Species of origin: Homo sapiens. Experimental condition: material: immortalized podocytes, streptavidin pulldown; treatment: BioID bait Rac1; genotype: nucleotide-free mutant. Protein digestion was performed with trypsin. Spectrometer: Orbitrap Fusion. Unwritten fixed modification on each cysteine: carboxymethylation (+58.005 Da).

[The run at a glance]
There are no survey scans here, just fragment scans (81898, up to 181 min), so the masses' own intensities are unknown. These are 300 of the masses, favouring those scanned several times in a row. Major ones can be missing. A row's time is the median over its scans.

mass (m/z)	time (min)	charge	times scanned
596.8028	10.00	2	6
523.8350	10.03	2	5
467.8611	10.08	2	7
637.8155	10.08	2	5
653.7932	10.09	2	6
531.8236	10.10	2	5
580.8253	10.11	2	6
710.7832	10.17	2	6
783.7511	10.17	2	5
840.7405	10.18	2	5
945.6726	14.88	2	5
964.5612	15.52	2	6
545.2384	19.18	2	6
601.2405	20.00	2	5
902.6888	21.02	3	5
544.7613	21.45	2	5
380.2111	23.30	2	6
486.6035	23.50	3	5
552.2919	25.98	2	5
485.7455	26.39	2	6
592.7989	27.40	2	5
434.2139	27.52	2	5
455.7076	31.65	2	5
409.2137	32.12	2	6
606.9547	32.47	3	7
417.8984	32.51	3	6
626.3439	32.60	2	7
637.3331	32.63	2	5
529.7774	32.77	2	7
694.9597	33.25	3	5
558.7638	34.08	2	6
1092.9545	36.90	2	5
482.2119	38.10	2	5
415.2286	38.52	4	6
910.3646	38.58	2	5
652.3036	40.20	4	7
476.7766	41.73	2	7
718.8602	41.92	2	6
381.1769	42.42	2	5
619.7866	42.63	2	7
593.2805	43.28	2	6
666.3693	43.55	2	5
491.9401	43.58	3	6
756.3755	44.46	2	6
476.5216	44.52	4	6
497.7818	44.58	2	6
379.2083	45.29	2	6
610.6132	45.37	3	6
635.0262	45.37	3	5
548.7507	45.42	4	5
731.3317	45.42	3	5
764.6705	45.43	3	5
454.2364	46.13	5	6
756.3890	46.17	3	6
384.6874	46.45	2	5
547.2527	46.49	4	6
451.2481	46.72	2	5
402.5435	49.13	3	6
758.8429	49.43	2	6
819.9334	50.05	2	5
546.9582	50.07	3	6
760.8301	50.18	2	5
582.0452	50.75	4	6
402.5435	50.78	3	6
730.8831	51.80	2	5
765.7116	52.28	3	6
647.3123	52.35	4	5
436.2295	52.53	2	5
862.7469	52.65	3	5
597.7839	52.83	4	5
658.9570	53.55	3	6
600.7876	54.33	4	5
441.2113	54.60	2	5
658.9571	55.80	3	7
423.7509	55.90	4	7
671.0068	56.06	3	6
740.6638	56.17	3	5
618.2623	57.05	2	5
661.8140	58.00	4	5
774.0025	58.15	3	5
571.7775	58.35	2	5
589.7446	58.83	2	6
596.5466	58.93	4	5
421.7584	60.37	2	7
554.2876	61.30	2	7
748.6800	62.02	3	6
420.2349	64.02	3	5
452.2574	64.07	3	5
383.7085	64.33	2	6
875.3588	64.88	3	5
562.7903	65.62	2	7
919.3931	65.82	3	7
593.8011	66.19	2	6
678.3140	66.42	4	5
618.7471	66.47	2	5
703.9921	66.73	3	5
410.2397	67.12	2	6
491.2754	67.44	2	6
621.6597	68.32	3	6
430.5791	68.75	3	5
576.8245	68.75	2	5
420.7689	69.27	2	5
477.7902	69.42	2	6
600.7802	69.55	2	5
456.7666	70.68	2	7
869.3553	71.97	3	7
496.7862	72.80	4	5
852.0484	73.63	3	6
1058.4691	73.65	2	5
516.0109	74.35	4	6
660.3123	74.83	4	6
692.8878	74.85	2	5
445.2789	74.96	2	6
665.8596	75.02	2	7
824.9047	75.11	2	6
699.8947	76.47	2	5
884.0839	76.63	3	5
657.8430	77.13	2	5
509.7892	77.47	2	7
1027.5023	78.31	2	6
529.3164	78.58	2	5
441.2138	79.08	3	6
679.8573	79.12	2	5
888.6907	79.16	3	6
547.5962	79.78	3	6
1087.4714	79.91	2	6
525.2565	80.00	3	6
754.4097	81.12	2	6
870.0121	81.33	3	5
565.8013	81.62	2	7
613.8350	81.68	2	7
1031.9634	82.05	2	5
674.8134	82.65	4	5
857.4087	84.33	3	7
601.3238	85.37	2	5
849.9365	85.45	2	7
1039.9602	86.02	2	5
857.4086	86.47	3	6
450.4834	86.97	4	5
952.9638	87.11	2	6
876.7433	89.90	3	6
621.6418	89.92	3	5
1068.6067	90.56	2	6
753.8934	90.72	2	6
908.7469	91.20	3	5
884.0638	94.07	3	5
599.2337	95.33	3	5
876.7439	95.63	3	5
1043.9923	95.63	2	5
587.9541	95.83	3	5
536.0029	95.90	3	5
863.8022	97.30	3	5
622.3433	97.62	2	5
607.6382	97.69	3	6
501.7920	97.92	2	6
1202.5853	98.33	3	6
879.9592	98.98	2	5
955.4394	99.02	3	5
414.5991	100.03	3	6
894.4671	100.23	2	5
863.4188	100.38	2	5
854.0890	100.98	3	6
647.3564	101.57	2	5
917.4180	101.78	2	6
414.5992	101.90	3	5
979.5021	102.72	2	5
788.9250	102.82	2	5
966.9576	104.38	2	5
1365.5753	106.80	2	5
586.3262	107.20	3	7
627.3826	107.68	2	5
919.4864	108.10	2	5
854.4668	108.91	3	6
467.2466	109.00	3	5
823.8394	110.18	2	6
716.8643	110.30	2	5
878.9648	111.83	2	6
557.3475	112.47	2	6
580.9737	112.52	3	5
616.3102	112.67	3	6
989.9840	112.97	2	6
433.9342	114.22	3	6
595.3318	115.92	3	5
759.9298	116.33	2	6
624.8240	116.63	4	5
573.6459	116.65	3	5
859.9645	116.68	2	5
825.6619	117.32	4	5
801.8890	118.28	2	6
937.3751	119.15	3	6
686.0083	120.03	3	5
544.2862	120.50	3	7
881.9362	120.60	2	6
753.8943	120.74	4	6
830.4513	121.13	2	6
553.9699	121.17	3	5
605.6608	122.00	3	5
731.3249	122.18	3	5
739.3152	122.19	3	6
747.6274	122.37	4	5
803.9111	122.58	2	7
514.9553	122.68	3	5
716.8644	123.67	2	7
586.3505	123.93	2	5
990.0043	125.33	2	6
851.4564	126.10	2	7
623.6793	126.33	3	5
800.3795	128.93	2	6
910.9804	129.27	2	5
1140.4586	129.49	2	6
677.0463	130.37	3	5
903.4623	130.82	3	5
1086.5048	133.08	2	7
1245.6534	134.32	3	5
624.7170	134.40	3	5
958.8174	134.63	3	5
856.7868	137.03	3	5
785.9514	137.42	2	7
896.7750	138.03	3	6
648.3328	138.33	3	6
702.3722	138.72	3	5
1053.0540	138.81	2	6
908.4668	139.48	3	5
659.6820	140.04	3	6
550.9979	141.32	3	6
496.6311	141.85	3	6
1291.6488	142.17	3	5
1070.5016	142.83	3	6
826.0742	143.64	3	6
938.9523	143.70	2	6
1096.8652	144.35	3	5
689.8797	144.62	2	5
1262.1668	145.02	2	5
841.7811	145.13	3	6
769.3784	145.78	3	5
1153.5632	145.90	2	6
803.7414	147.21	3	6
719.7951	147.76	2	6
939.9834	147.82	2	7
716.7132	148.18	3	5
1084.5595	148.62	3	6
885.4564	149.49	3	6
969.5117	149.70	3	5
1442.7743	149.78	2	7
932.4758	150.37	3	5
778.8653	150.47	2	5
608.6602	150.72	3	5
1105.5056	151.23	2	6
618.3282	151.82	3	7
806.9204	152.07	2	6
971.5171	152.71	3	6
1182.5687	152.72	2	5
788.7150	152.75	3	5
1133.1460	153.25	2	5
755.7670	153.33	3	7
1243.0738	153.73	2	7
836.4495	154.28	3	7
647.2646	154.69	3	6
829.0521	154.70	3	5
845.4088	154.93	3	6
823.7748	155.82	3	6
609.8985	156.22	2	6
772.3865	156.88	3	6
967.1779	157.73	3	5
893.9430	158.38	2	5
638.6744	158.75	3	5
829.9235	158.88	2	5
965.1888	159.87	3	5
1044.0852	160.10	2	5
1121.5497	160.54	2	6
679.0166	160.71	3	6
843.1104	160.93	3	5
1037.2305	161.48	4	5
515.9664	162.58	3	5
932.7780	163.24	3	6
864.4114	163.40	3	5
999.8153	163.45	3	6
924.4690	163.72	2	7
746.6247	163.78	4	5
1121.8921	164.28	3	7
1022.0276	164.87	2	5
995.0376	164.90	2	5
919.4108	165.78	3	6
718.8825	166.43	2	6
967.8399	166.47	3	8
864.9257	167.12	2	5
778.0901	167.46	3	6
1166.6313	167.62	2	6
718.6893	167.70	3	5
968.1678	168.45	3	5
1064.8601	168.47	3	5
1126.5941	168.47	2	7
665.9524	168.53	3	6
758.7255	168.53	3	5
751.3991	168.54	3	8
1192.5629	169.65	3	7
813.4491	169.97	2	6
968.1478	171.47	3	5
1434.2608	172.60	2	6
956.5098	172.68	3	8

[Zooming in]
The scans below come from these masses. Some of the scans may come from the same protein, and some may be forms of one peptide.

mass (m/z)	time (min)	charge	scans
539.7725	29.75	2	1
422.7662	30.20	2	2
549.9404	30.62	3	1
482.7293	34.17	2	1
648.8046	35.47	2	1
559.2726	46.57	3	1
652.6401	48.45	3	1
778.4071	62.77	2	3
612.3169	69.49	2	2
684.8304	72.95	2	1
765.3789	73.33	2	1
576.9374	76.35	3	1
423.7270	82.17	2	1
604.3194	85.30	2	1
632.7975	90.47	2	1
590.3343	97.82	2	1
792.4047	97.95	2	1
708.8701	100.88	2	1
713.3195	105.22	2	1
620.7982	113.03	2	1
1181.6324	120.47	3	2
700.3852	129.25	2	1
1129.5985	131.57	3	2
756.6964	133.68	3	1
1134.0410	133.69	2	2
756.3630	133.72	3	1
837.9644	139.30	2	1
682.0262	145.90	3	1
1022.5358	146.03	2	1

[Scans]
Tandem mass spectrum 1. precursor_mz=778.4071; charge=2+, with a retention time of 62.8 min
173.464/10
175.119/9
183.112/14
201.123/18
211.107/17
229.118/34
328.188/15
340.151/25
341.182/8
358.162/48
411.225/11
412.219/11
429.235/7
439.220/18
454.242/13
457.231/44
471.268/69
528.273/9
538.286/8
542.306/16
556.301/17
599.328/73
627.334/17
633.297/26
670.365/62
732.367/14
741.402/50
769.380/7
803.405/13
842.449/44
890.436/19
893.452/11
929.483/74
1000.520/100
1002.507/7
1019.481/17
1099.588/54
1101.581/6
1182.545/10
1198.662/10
Fragment annotation:
175.119  y1
471.268  y4
542.306  y5
599.328  y6
670.365  y7
741.402  y8
842.449  y9
929.483  y10
1000.520  y11
1099.588  y12
1198.662  y13
229.118  b2
358.162  b3
457.231  b4
556.301  b5
627.334  b6
454.242  y4-17
211.107  b2-18
340.151  b3-18
439.220  b4-18
538.286  b5-18
201.123  a2
429.235  a4
328.188  int. VEV
Peptide call: EVEVVASTAAGAPAQR, probability 99%
From: KN motif and ankyrin repeat domain-containing protein 2 (KANK2, Q63ZY3)

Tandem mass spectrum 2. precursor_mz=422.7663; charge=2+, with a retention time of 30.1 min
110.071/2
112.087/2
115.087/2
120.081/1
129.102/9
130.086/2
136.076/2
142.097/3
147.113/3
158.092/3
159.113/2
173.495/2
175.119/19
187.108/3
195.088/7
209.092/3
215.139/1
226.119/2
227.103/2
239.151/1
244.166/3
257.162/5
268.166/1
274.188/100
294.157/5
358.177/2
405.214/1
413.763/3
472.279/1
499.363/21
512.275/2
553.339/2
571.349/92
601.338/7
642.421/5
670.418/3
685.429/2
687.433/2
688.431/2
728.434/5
Fragment annotation: none
Peptide call: unassigned

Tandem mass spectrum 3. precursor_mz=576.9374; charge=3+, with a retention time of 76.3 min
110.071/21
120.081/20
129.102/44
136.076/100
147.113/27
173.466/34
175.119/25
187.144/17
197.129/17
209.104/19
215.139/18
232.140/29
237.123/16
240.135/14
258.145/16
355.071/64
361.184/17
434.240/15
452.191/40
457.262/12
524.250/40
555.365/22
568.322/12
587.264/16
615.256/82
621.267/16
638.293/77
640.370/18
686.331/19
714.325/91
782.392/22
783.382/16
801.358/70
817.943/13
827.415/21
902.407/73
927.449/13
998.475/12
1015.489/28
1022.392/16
Fragment annotation:
175.119  y1
232.140  y2
361.184  y3
524.250  y4
638.293  y5
801.358  y6
902.407  y7
1015.489  y8
209.104  b2
452.191  b4
615.256  b5
714.325  b6
827.415  b7
621.267  y5-17
587.264  a5
686.331  a6
187.144  int. LT-28
197.129  int. LT-18
215.139  int. LT
110.071  imm. H
136.076  imm. Y
Peptide call: HAQDYVLTYNYEGR, probability 99%
From: Desmocollin-2 (DSC2, Q02487)

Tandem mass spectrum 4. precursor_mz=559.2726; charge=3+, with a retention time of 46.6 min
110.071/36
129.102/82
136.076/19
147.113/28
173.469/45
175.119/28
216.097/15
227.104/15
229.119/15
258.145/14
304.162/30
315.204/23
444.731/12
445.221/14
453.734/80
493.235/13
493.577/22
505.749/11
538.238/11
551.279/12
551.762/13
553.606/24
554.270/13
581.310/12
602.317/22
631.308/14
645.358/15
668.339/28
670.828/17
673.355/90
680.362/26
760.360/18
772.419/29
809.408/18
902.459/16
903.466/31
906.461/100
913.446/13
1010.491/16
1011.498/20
Fragment annotation:
175.119  y1
581.310  y5
668.339  y6
913.446  y9
1010.491  y10
505.749  y10(2+)
670.828  y13(2+)
553.606  precursor-17(3+)
110.071  imm. H
1011.498  y10 isotope
Peptide call: (fo)-VAHSDKPGSTSTASFR, probability 30%
From: Vesicle-associated membrane protein-associated protein A (VAPA, Q9P0L0), if the peptide is right

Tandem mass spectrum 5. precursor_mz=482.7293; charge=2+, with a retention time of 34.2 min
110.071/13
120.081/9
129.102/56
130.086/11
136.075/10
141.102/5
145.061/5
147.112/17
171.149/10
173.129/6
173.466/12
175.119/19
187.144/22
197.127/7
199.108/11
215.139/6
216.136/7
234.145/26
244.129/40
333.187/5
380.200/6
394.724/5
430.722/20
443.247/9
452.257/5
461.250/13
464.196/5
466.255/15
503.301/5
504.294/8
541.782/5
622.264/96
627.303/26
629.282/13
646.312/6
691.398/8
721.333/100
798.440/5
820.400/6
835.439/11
Fragment annotation:
175.119  y1
333.187  y3
461.250  y4
622.264  y5
721.333  y6
820.400  y7
145.061  b2
244.129  b3
216.136  a3
Peptide call: SGVVCQTGR, probability 99%
From: CUB domain-containing protein 1 (CDCP1, Q9H5V8)

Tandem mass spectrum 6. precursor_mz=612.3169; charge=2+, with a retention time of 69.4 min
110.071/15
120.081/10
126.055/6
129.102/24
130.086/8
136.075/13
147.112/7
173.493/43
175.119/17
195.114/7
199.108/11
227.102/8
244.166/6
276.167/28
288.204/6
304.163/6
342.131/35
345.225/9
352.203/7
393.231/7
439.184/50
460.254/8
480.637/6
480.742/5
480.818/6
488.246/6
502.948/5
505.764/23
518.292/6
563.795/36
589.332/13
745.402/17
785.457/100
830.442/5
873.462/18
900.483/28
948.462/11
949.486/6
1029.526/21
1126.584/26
Fragment annotation:
175.119  y1
276.167  y2
518.292  y4
589.332  y5
785.457  y7
393.231  y7(2+)
900.483  y8
1029.526  y9
1126.584  y10
563.795  y10(2+)
195.114  b2
439.184  b4
948.462  b9
199.108  int. PE-28
227.102  int. PE
342.131  int. PED
Peptide call: PPEDPVALETR, probability 99%
From: KN motif and ankyrin repeat domain-containing protein 2 (KANK2, Q63ZY3)

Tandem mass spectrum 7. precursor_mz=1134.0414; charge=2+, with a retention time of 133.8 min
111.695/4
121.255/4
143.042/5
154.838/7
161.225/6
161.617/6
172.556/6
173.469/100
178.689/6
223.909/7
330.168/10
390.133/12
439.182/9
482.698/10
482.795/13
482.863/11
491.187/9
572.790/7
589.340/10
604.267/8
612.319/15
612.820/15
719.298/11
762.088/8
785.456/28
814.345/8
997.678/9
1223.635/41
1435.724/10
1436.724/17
Fragment annotation:
589.340  y5
785.456  y7
1223.635  y11
612.319  y11(2+)
1435.724  y13
330.168  b3
491.187  b4
604.267  b5
719.298  b6
390.133  int. CLD
439.182  int. DPPE
612.820  y11(2+) isotope
1436.724  y13 isotope
Peptide call: SELCLDLPDPPEDPVALETR, probability 90%
From: KN motif and ankyrin repeat domain-containing protein 2 (KANK2, Q63ZY3)

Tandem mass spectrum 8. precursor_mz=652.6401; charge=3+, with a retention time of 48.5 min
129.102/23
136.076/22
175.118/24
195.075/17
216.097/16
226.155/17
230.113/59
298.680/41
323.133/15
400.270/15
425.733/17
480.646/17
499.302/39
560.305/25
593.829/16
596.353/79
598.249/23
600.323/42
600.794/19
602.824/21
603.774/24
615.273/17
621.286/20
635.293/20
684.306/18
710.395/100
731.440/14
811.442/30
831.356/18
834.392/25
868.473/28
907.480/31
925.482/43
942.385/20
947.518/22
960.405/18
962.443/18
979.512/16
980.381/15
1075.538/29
Fragment annotation:
175.118  y1
499.302  y5
596.353  y6
298.680  y6(2+)
710.395  y8
811.442  y9
868.473  y10
925.482  y11
615.273  b6
831.356  b8
960.405  b9
425.733  y10-18(2+)
907.480  y11-18
979.512  y12-17
834.392  y18-18(2+)
598.249  b6-17
684.306  b7-18
942.385  b9-18
216.097  int. SQ
230.113  int. AAS
Peptide call: QAASQESEEAGGTGGPPAGVR, probability 99%
From: KN motif and ankyrin repeat domain-containing protein 2 (KANK2, Q63ZY3)

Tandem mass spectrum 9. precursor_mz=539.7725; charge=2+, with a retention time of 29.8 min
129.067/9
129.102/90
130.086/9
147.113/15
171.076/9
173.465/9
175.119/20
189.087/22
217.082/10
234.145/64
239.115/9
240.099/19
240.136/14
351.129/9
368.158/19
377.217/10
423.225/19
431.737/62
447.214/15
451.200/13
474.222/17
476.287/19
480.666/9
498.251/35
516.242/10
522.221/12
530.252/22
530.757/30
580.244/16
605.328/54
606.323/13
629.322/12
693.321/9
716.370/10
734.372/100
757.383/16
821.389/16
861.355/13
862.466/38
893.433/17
Fragment annotation:
175.119  y1
377.217  y3
476.287  y4
605.328  y5
734.372  y6
862.466  y7
431.737  y7(2+)
217.082  b2
474.222  b4
423.225  y7-17(2+)
189.087  a2
Peptide call: SEKEEVTTR, probability 99%
From: Lamin-B2 (LMNB2, Q03252)

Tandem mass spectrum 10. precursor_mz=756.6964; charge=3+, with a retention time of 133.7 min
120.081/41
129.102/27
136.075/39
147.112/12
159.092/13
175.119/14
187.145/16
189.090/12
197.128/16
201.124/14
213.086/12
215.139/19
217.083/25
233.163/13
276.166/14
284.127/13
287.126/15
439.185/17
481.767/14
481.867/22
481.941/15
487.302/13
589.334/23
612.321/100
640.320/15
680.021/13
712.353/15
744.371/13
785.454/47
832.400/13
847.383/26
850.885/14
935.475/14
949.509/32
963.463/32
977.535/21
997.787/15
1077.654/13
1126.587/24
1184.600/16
Fragment annotation:
175.119  y1
276.166  y2
589.334  y5
785.454  y7
1126.587  y10
612.321  y11(2+)
832.400  y15(2+)
217.083  b2
189.090  a2
439.185  int. DPPE
Peptide call: SELCLDLPDPPEDPVALETR at M+1, probability 90%
From: KN motif and ankyrin repeat domain-containing protein 2 (KANK2, Q63ZY3)

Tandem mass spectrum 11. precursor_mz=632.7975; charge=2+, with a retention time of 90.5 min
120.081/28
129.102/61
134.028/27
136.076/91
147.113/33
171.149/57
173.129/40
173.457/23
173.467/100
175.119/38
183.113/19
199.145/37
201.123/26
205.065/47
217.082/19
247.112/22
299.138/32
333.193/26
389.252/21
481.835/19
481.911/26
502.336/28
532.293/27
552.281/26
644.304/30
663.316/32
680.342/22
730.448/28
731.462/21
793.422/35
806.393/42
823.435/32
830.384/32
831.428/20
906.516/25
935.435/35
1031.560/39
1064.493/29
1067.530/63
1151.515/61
Fragment annotation:
147.113  y1
333.193  y2
532.293  y4
806.393  y6
935.435  y7
1064.493  y8
1151.515  y9
201.123  b2
129.102  y1-18
183.113  b2-18
173.129  a2
Peptide call: ISEECIAQWK, probability 99%
From: Tyrosine--tRNA ligase, cytoplasmic (YARS1, P54577)

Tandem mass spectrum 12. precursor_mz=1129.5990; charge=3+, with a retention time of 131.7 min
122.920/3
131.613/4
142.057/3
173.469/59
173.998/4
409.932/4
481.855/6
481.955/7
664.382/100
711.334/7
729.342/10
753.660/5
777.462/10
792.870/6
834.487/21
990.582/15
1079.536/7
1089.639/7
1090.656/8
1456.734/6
Fragment annotation:
664.382  y6
777.462  y7
834.487  y8
990.582  y10
1089.639  y11
729.342  b7
711.334  b7-18
1079.536  b11-18
Peptide call: LEDQAATPTGLGSLTPSAAGSTASLVGVGLPPPTPR, probability 60%
From: KN motif and ankyrin repeat domain-containing protein 2 (KANK2, Q63ZY3), if the peptide is right

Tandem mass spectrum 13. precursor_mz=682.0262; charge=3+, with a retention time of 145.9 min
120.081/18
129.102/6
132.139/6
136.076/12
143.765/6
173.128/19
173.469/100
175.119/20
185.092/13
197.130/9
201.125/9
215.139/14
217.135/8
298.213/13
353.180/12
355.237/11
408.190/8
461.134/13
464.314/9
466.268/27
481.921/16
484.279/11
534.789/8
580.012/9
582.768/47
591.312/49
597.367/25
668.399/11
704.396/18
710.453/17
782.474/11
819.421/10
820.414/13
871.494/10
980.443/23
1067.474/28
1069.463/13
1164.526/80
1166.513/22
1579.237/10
Fragment annotation:
175.119  y1
591.312  y5
704.396  y6
819.421  y7
980.443  y8
1067.474  y9
1164.526  y10
582.768  y10(2+)
484.279  b5
597.367  b6
710.453  b7
353.180  b4-18
466.268  b5-18
215.139  a2
173.128  int. IS-28
185.092  int. PS
197.130  int. VP
201.125  int. IS
298.213  int. LLA
355.237  int. IAGL
461.134  int. PSCD
Peptide call: EIAGLLLAVPSCDISLTDR, probability 99%
From: KN motif and ankyrin repeat domain-containing protein 2 (KANK2, Q63ZY3)

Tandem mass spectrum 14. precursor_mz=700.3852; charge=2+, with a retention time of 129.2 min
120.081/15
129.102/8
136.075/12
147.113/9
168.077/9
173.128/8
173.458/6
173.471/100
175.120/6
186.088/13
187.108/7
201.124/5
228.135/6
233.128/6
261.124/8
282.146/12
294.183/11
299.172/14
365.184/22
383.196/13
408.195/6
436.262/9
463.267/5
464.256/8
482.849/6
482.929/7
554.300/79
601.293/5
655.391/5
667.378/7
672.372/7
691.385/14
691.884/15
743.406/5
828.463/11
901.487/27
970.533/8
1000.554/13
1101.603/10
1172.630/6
Fragment annotation:
147.113  y1
294.183  y2
554.300  y4
667.378  y5
901.487  y7
1000.554  y8
1101.603  y9
186.088  b2
299.172  b3
129.102  y1-18
168.077  b2-18
282.146  b3-17
383.196  b4-17
828.463  b8-18
691.385  precursor-18(2+)
173.128  int. TV-28
187.108  int. VS
201.124  int. TV
233.128  int. PY-28
261.124  int. PY
408.195  int. PYF
120.081  imm. F
136.075  imm. Y
691.884  precursor-18(2+) isotope
Peptide call: QGLTVSFIPYFK, probability 99%
From: CUB domain-containing protein 1 (CDCP1, Q9H5V8)

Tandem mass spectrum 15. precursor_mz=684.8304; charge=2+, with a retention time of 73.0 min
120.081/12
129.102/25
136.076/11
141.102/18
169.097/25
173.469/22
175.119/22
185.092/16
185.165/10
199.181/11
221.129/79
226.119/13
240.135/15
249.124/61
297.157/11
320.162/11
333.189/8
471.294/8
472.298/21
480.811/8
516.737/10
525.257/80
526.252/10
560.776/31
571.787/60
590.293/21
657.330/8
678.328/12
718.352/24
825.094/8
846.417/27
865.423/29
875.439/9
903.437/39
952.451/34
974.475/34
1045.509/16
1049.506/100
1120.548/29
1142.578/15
Fragment annotation:
175.119  y1
333.189  y3
590.293  y5
718.352  y6
865.423  y7
952.451  y8
1049.506  y9
525.257  y9(2+)
1120.548  y10
560.776  y10(2+)
249.124  b2
320.162  b3
516.737  y9-17(2+)
221.129  a2
141.102  int. AP-28
169.097  int. AP
185.092  int. PS
120.081  imm. F
Peptide call: TFAPSFQQEASR, probability 99%
From: CUB domain-containing protein 1 (CDCP1, Q9H5V8)

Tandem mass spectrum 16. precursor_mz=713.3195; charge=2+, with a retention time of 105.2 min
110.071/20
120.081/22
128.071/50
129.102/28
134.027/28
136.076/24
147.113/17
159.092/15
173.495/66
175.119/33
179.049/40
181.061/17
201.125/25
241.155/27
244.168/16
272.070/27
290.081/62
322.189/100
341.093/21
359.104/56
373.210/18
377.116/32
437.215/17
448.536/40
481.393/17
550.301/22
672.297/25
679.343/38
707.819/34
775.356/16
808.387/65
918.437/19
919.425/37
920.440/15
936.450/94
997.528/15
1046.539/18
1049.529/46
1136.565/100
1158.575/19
Fragment annotation:
175.119  y1
322.189  y2
437.215  y3
550.301  y4
679.343  y5
808.387  y6
936.450  y7
1049.529  y8
1136.565  y9
290.081  b2
377.116  b3
918.437  y7-18
919.425  y7-17
272.070  b2-18
359.104  b3-18
134.027  a1
201.125  int. SL
120.081  imm. F
Peptide call: CQSLQEELDFR, probability 99%
From: Lamin-B2 (LMNB2, Q03252)

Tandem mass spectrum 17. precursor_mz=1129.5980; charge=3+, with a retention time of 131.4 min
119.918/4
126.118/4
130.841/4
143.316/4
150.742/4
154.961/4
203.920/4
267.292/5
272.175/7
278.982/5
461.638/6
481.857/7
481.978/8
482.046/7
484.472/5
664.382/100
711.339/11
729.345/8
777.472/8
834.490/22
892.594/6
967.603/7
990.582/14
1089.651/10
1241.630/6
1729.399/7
Fragment annotation:
272.175  y2
664.382  y6
777.472  y7
834.490  y8
990.582  y10
1089.651  y11
729.345  b7
1241.630  b13
711.339  b7-18
Peptide call: LEDQAATPTGLGSLTPSAAGSTASLVGVGLPPPTPR, probability 60%
From: KN motif and ankyrin repeat domain-containing protein 2 (KANK2, Q63ZY3), if the peptide is right

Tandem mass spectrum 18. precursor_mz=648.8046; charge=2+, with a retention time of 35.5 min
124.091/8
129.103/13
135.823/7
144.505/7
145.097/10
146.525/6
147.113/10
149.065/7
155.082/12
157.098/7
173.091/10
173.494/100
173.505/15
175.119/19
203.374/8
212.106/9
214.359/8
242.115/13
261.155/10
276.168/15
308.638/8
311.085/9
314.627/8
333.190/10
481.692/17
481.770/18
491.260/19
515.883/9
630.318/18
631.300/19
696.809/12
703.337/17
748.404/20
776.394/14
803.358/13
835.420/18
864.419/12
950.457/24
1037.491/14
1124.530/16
Fragment annotation:
175.119  y1
333.190  y3
491.260  y5
748.404  y8
835.420  y9
950.457  y10
1037.491  y11
1124.530  y12
173.091  b2
155.082  b2-18
242.115  b3-18
145.097  a2
Peptide call: ATSSS(fo)SGSLSATGR, probability 75% / ATSSSSGS(fo)LSATGR, probability 5%
From: Lamin-B2 (LMNB2, Q03252)

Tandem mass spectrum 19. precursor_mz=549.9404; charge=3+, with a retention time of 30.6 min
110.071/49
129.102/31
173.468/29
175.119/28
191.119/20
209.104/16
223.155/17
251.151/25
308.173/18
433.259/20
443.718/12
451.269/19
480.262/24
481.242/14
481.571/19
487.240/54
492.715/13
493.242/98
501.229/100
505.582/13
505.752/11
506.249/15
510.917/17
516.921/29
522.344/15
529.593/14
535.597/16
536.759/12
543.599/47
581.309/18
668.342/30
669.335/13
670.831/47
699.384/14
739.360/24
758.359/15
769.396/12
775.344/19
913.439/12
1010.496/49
Fragment annotation:
175.119  y1
480.262  y4
581.309  y5
668.342  y6
769.396  y7
913.439  y9
1010.496  y10
505.752  y10(2+)
670.831  y13(2+)
739.360  y14(2+)
493.242  y14(3+)
516.921  y15(3+)
308.173  b3
110.071  imm. H
Peptide call: VAHSDKPGSTSTASFR, probability 99%
From: Vesicle-associated membrane protein-associated protein A (VAPA, Q9P0L0)

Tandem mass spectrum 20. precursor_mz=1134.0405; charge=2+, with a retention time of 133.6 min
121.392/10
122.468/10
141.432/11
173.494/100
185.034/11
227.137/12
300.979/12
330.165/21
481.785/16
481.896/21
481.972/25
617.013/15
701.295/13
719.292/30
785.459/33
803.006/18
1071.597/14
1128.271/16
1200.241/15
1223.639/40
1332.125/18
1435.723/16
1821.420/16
Same precursor as scan 7 and at about the same time. Recurring here: scan 7's b3, b6, y7, y11 and y13.
Fragment annotation:
785.459  y7
1223.639  y11
1435.723  y13
330.165  b3
719.292  b6
701.295  b6-18
Peptide call: SELCLDLPDPPEDPVALETR, probability 90%
From: KN motif and ankyrin repeat domain-containing protein 2 (KANK2, Q63ZY3)

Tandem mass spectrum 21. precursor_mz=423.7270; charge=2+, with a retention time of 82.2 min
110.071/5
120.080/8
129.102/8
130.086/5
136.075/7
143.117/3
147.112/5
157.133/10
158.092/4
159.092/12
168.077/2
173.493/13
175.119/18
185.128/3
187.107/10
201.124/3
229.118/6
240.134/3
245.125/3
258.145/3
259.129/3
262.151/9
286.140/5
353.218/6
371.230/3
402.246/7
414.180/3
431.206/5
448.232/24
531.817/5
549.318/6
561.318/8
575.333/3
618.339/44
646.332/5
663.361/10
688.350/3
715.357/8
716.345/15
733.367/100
Fragment annotation:
175.119  y1
262.151  y2
448.232  y3
561.318  y4
618.339  y5
733.367  y6
229.118  b2
286.140  b3
158.092  y1-17
245.125  y2-17
431.206  y3-17
715.357  y6-18
716.345  y6-17
201.124  a2
258.145  a3
159.092  imm. W
Peptide call: LS(fo)GLWSR, probability 90%
From: Torsin-1A-interacting protein 2 (TOR1AIP2, Q8NFQ8)

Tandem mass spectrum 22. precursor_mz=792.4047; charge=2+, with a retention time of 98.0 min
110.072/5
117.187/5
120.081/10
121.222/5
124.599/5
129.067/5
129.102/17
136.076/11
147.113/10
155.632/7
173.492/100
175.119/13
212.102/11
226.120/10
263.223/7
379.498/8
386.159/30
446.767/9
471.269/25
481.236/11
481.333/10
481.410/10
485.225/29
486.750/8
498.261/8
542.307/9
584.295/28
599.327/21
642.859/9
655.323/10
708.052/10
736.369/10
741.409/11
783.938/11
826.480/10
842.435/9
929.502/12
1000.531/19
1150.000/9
Compared with scan 1, the neutral mass is about 28.00 Da heavier. Recurring here: that scan's y1, y4, y5, y6, y8 and y11. Shifted by that mass: scan 1's b3 to 386.159, b4 to 485.225, b5 to 584.295, b6 to 655.323.
Fragment annotation:
175.119  y1
471.269  y4
542.307  y5
599.327  y6
741.409  y8
1000.531  y11
386.159  b3
485.225  b4
584.295  b5
655.323  b6
226.120  int. GAP
Peptide call: (fo)-EVEVVASTAAGAPAQR, probability 90%
From: KN motif and ankyrin repeat domain-containing protein 2 (KANK2, Q63ZY3)

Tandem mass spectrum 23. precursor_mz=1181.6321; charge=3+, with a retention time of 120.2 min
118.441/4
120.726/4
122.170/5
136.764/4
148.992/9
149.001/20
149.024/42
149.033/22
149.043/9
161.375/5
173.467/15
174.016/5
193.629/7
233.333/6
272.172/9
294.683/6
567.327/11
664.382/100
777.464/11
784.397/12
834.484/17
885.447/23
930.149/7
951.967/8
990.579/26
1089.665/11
Fragment annotation:
272.172  y2
567.327  y5
664.382  y6
777.464  y7
834.484  y8
990.579  y10
784.397  b7
885.447  b8
Peptide call: RLEDQAATPTGLGSLTPSAAGSTASLVGVGLPPPTPR, probability 60%
From: KN motif and ankyrin repeat domain-containing protein 2 (KANK2, Q63ZY3), if the peptide is right

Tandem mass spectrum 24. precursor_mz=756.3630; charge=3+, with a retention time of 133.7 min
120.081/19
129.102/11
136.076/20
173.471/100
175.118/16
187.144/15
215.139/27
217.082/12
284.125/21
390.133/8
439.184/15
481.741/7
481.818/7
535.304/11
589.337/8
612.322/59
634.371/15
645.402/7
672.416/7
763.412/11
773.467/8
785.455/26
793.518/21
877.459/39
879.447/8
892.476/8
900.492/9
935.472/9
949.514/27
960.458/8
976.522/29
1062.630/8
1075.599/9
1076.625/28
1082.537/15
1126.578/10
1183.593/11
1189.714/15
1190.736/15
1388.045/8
Same neutral mass as scan 7, at another charge and at about the same time. Recurring here: that scan's y5, y7 and y11(2+).
Fragment annotation:
175.118  y1
589.337  y5
785.455  y7
900.492  y8
1126.578  y10
612.322  y11(2+)
217.082  b2
960.458  y17-18(2+)
390.133  int. CLD
439.184  int. DPPE
Peptide call: SELCLDLPDPPEDPVALETR, probability 90%
From: KN motif and ankyrin repeat domain-containing protein 2 (KANK2, Q63ZY3)

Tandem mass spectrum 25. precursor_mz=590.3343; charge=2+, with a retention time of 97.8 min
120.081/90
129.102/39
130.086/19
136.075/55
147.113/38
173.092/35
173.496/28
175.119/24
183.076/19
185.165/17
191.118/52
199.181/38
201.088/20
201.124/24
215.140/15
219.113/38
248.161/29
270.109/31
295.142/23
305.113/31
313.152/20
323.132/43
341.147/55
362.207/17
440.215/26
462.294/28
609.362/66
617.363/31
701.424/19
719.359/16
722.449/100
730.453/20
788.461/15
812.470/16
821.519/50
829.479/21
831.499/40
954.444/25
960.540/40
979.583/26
Fragment annotation:
147.113  y1
248.161  y2
462.294  y4
609.362  y5
722.449  y6
821.519  y7
979.583  y9
201.088  b2
129.102  y1-18
130.086  y1-17
183.076  b2-18
270.109  b3-18
341.147  b4-18
440.215  b5-18
173.092  a2
215.140  int. TI
362.207  int. LFT
120.081  imm. F
Peptide call: EASAVLFTITK, probability 99%
From: Ribosomal protein S6 kinase alpha-3 (RPS6KA3, P51812)

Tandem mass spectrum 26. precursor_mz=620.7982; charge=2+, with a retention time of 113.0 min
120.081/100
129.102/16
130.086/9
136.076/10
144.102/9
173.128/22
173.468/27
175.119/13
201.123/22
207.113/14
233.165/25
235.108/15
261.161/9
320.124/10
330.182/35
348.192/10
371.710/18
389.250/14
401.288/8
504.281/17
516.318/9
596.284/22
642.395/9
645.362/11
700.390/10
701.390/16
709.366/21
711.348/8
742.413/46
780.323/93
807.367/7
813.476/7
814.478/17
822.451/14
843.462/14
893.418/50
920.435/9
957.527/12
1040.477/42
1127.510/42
Fragment annotation:
175.119  y1
389.250  y3
504.281  y4
780.323  y6
893.418  y7
1040.477  y8
1127.510  y9
201.123  b2
348.192  b3
330.182  b3-18
173.128  a2
207.113  int. SF-28
233.165  int. FL-28
235.108  int. SF
261.161  int. FL
120.081  imm. F
Peptide call: ISFLCDDLTR, probability 99%
From: CUB domain-containing protein 1 (CDCP1, Q9H5V8)

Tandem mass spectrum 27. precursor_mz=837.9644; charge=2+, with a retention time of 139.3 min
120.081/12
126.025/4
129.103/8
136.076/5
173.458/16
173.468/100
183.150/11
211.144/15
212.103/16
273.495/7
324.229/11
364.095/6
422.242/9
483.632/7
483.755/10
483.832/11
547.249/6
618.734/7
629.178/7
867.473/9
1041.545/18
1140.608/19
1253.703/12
Fragment annotation:
867.473  y7
1041.545  y9
1140.608  y10
1253.703  y11
212.103  b2
422.242  b4
324.229  int. PII
120.081  imm. F
Peptide call: PNPIIVSSPLSTFFR, probability 90%
From: Teneurin-3 (TENM3, Q9P273)

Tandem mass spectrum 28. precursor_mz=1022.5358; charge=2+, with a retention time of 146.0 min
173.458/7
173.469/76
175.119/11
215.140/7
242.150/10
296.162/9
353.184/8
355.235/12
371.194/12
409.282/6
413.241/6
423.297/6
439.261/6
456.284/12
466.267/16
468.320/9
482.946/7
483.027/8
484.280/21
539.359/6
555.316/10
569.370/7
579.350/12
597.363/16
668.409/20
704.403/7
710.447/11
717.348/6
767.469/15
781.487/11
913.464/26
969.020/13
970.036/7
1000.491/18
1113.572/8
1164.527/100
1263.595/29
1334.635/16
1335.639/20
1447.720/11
The same neutral mass as scan 13, in a different charge state and at about the same time. Shared peaks include that scan's b5, b6, b7, y1, y6 and y10.
Fragment annotation:
175.119  y1
704.403  y6
1164.527  y10
1263.595  y11
1334.635  y12
1447.720  y13
371.194  b4
484.280  b5
597.363  b6
710.447  b7
781.487  b8
296.162  b3-18
353.184  b4-18
466.267  b5-18
579.350  b6-18
215.140  a2
456.284  a5
569.370  a6
242.150  int. IAG
355.235  int. IAGL
1335.639  y12 isotope
Peptide call: EIAGLLLAVPSCDISLTDR, probability 90%
From: KN motif and ankyrin repeat domain-containing protein 2 (KANK2, Q63ZY3)

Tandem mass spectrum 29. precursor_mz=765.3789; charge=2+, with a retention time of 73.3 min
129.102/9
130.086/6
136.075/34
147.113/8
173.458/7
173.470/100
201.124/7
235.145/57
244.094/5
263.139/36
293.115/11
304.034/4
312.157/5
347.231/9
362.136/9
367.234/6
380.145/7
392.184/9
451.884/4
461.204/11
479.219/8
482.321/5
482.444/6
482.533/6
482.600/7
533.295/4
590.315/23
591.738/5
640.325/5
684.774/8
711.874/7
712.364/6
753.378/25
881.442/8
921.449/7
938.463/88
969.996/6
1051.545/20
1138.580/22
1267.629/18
Fragment annotation:
147.113  y1
347.231  y3
533.295  y5
590.315  y6
753.378  y7
881.442  y8
938.463  y9
1051.545  y10
1138.580  y11
1267.629  y12
263.139  b2
392.184  b3
479.219  b4
129.102  y1-18
130.086  y1-17
461.204  b4-18
235.145  a2
201.124  int. SI
244.094  int. GGE
293.115  int. YE
362.136  int. YES-18
380.145  int. YES
136.075  imm. Y
Peptide call: VYESIGQYGGETVK, probability 99%
From: Protein PALS1 (PALS1, Q8N3R9)

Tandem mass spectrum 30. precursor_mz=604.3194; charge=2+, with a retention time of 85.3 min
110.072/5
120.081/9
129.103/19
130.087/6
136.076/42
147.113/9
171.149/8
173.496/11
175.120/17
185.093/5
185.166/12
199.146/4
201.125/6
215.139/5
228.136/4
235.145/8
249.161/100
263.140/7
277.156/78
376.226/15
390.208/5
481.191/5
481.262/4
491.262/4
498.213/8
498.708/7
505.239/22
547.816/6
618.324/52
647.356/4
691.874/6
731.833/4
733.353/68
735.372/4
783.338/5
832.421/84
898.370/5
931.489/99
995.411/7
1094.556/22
Fragment annotation:
175.120  y1
505.239  y4
618.324  y5
733.353  y6
832.421  y7
931.489  y8
1094.556  y9
277.156  b2
376.226  b3
249.161  a2
171.149  int. VV-28
199.146  int. VV
201.125  int. LS
235.145  int. YV-28
263.140  int. YV
136.076  imm. Y
Peptide call: IYVVDLSNER, probability 99%
From: CUB domain-containing protein 1 (CDCP1, Q9H5V8)

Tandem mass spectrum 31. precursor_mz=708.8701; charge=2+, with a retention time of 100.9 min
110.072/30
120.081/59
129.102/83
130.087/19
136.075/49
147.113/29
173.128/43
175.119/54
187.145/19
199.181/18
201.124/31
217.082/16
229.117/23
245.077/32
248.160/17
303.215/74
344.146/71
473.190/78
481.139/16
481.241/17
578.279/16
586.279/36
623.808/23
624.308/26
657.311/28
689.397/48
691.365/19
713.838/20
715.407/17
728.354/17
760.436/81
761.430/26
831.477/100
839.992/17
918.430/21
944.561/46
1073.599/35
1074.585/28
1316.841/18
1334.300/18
Fragment annotation:
175.119  y1
303.215  y2
689.397  y6
760.436  y7
831.477  y8
944.561  y9
1073.599  y10
245.077  b2
344.146  b3
473.190  b4
586.279  b5
657.311  b6
728.354  b7
217.082  a2
173.128  int. LS-28
201.124  int. LS
229.117  int. EV
Peptide call: (fo)-SEVELAAALSDKR, probability 85% / S(fo)EVELAAALSDKR, probability 5%
From: Lamin-B2 (LMNB2, Q03252)

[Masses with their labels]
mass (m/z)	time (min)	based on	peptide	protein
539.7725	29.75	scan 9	SEKEEVTTR	LMNB2
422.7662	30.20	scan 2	unknown	-
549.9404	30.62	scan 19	VAHSDKPGSTSTASFR	VAPA
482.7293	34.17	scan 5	SGVVCQTGR	CDCP1
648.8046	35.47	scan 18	ATSSS(fo)SGSLSATGR (site uncertain)	LMNB2
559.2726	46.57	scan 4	(fo)-VAHSDKPGSTSTASFR (only a guess)	VAPA, if the peptide is right
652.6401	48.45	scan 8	QAASQESEEAGGTGGPPAGVR	KANK2
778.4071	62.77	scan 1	EVEVVASTAAGAPAQR	KANK2
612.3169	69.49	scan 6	PPEDPVALETR	KANK2
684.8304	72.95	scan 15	TFAPSFQQEASR	CDCP1
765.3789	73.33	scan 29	VYESIGQYGGETVK	PALS1
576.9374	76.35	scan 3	HAQDYVLTYNYEGR	DSC2
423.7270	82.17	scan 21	LS(fo)GLWSR	TOR1AIP2
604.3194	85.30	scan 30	IYVVDLSNER	CDCP1
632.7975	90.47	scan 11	ISEECIAQWK	YARS1
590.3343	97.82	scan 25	EASAVLFTITK	RPS6KA3
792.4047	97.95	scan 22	(fo)-EVEVVASTAAGAPAQR	KANK2
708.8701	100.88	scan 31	(fo)-SEVELAAALSDKR (site uncertain)	LMNB2
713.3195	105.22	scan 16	CQSLQEELDFR	LMNB2
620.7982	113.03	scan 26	ISFLCDDLTR	CDCP1
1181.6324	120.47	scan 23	RLEDQAATPTGLGSLTPSAAGSTASLVGVGLPPPTPR (uncertain)	KANK2, if the peptide is right
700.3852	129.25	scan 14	QGLTVSFIPYFK	CDCP1
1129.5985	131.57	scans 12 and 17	LEDQAATPTGLGSLTPSAAGSTASLVGVGLPPPTPR (uncertain)	KANK2, if the peptide is right
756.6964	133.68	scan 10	SELCLDLPDPPEDPVALETR at M+1	KANK2
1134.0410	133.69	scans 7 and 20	SELCLDLPDPPEDPVALETR	KANK2
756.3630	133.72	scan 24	SELCLDLPDPPEDPVALETR	KANK2
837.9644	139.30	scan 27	PNPIIVSSPLSTFFR	TENM3
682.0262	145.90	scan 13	EIAGLLLAVPSCDISLTDR	KANK2
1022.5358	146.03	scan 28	EIAGLLLAVPSCDISLTDR	KANK2

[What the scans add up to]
- Scans 1, 6, 7, 8, 10, 13, 20, 22, 24 and 28: 5 peptides of KN motif and ankyrin repeat domain-containing protein 2 (KANK2, Q63ZY3). These scans cover residues 246-265, 338-353, 460-480 and 786-804 of its 851 residues. Scans 12, 17 and 23 may belong here too.
- Scans 5, 14, 15, 26 and 30: 5 peptides of CUB domain-containing protein 1 (CDCP1, Q9H5V8). These scans cover residues 344-353, 397-406, 519-542 and 595-603 of its 836 residues.
- Scans 9, 16, 18 and 31: 4 peptides of Lamin-B2 (LMNB2, Q03252). These scans cover residues 79-87, 159-171, 212-222 and 417-430 of its 620 residues.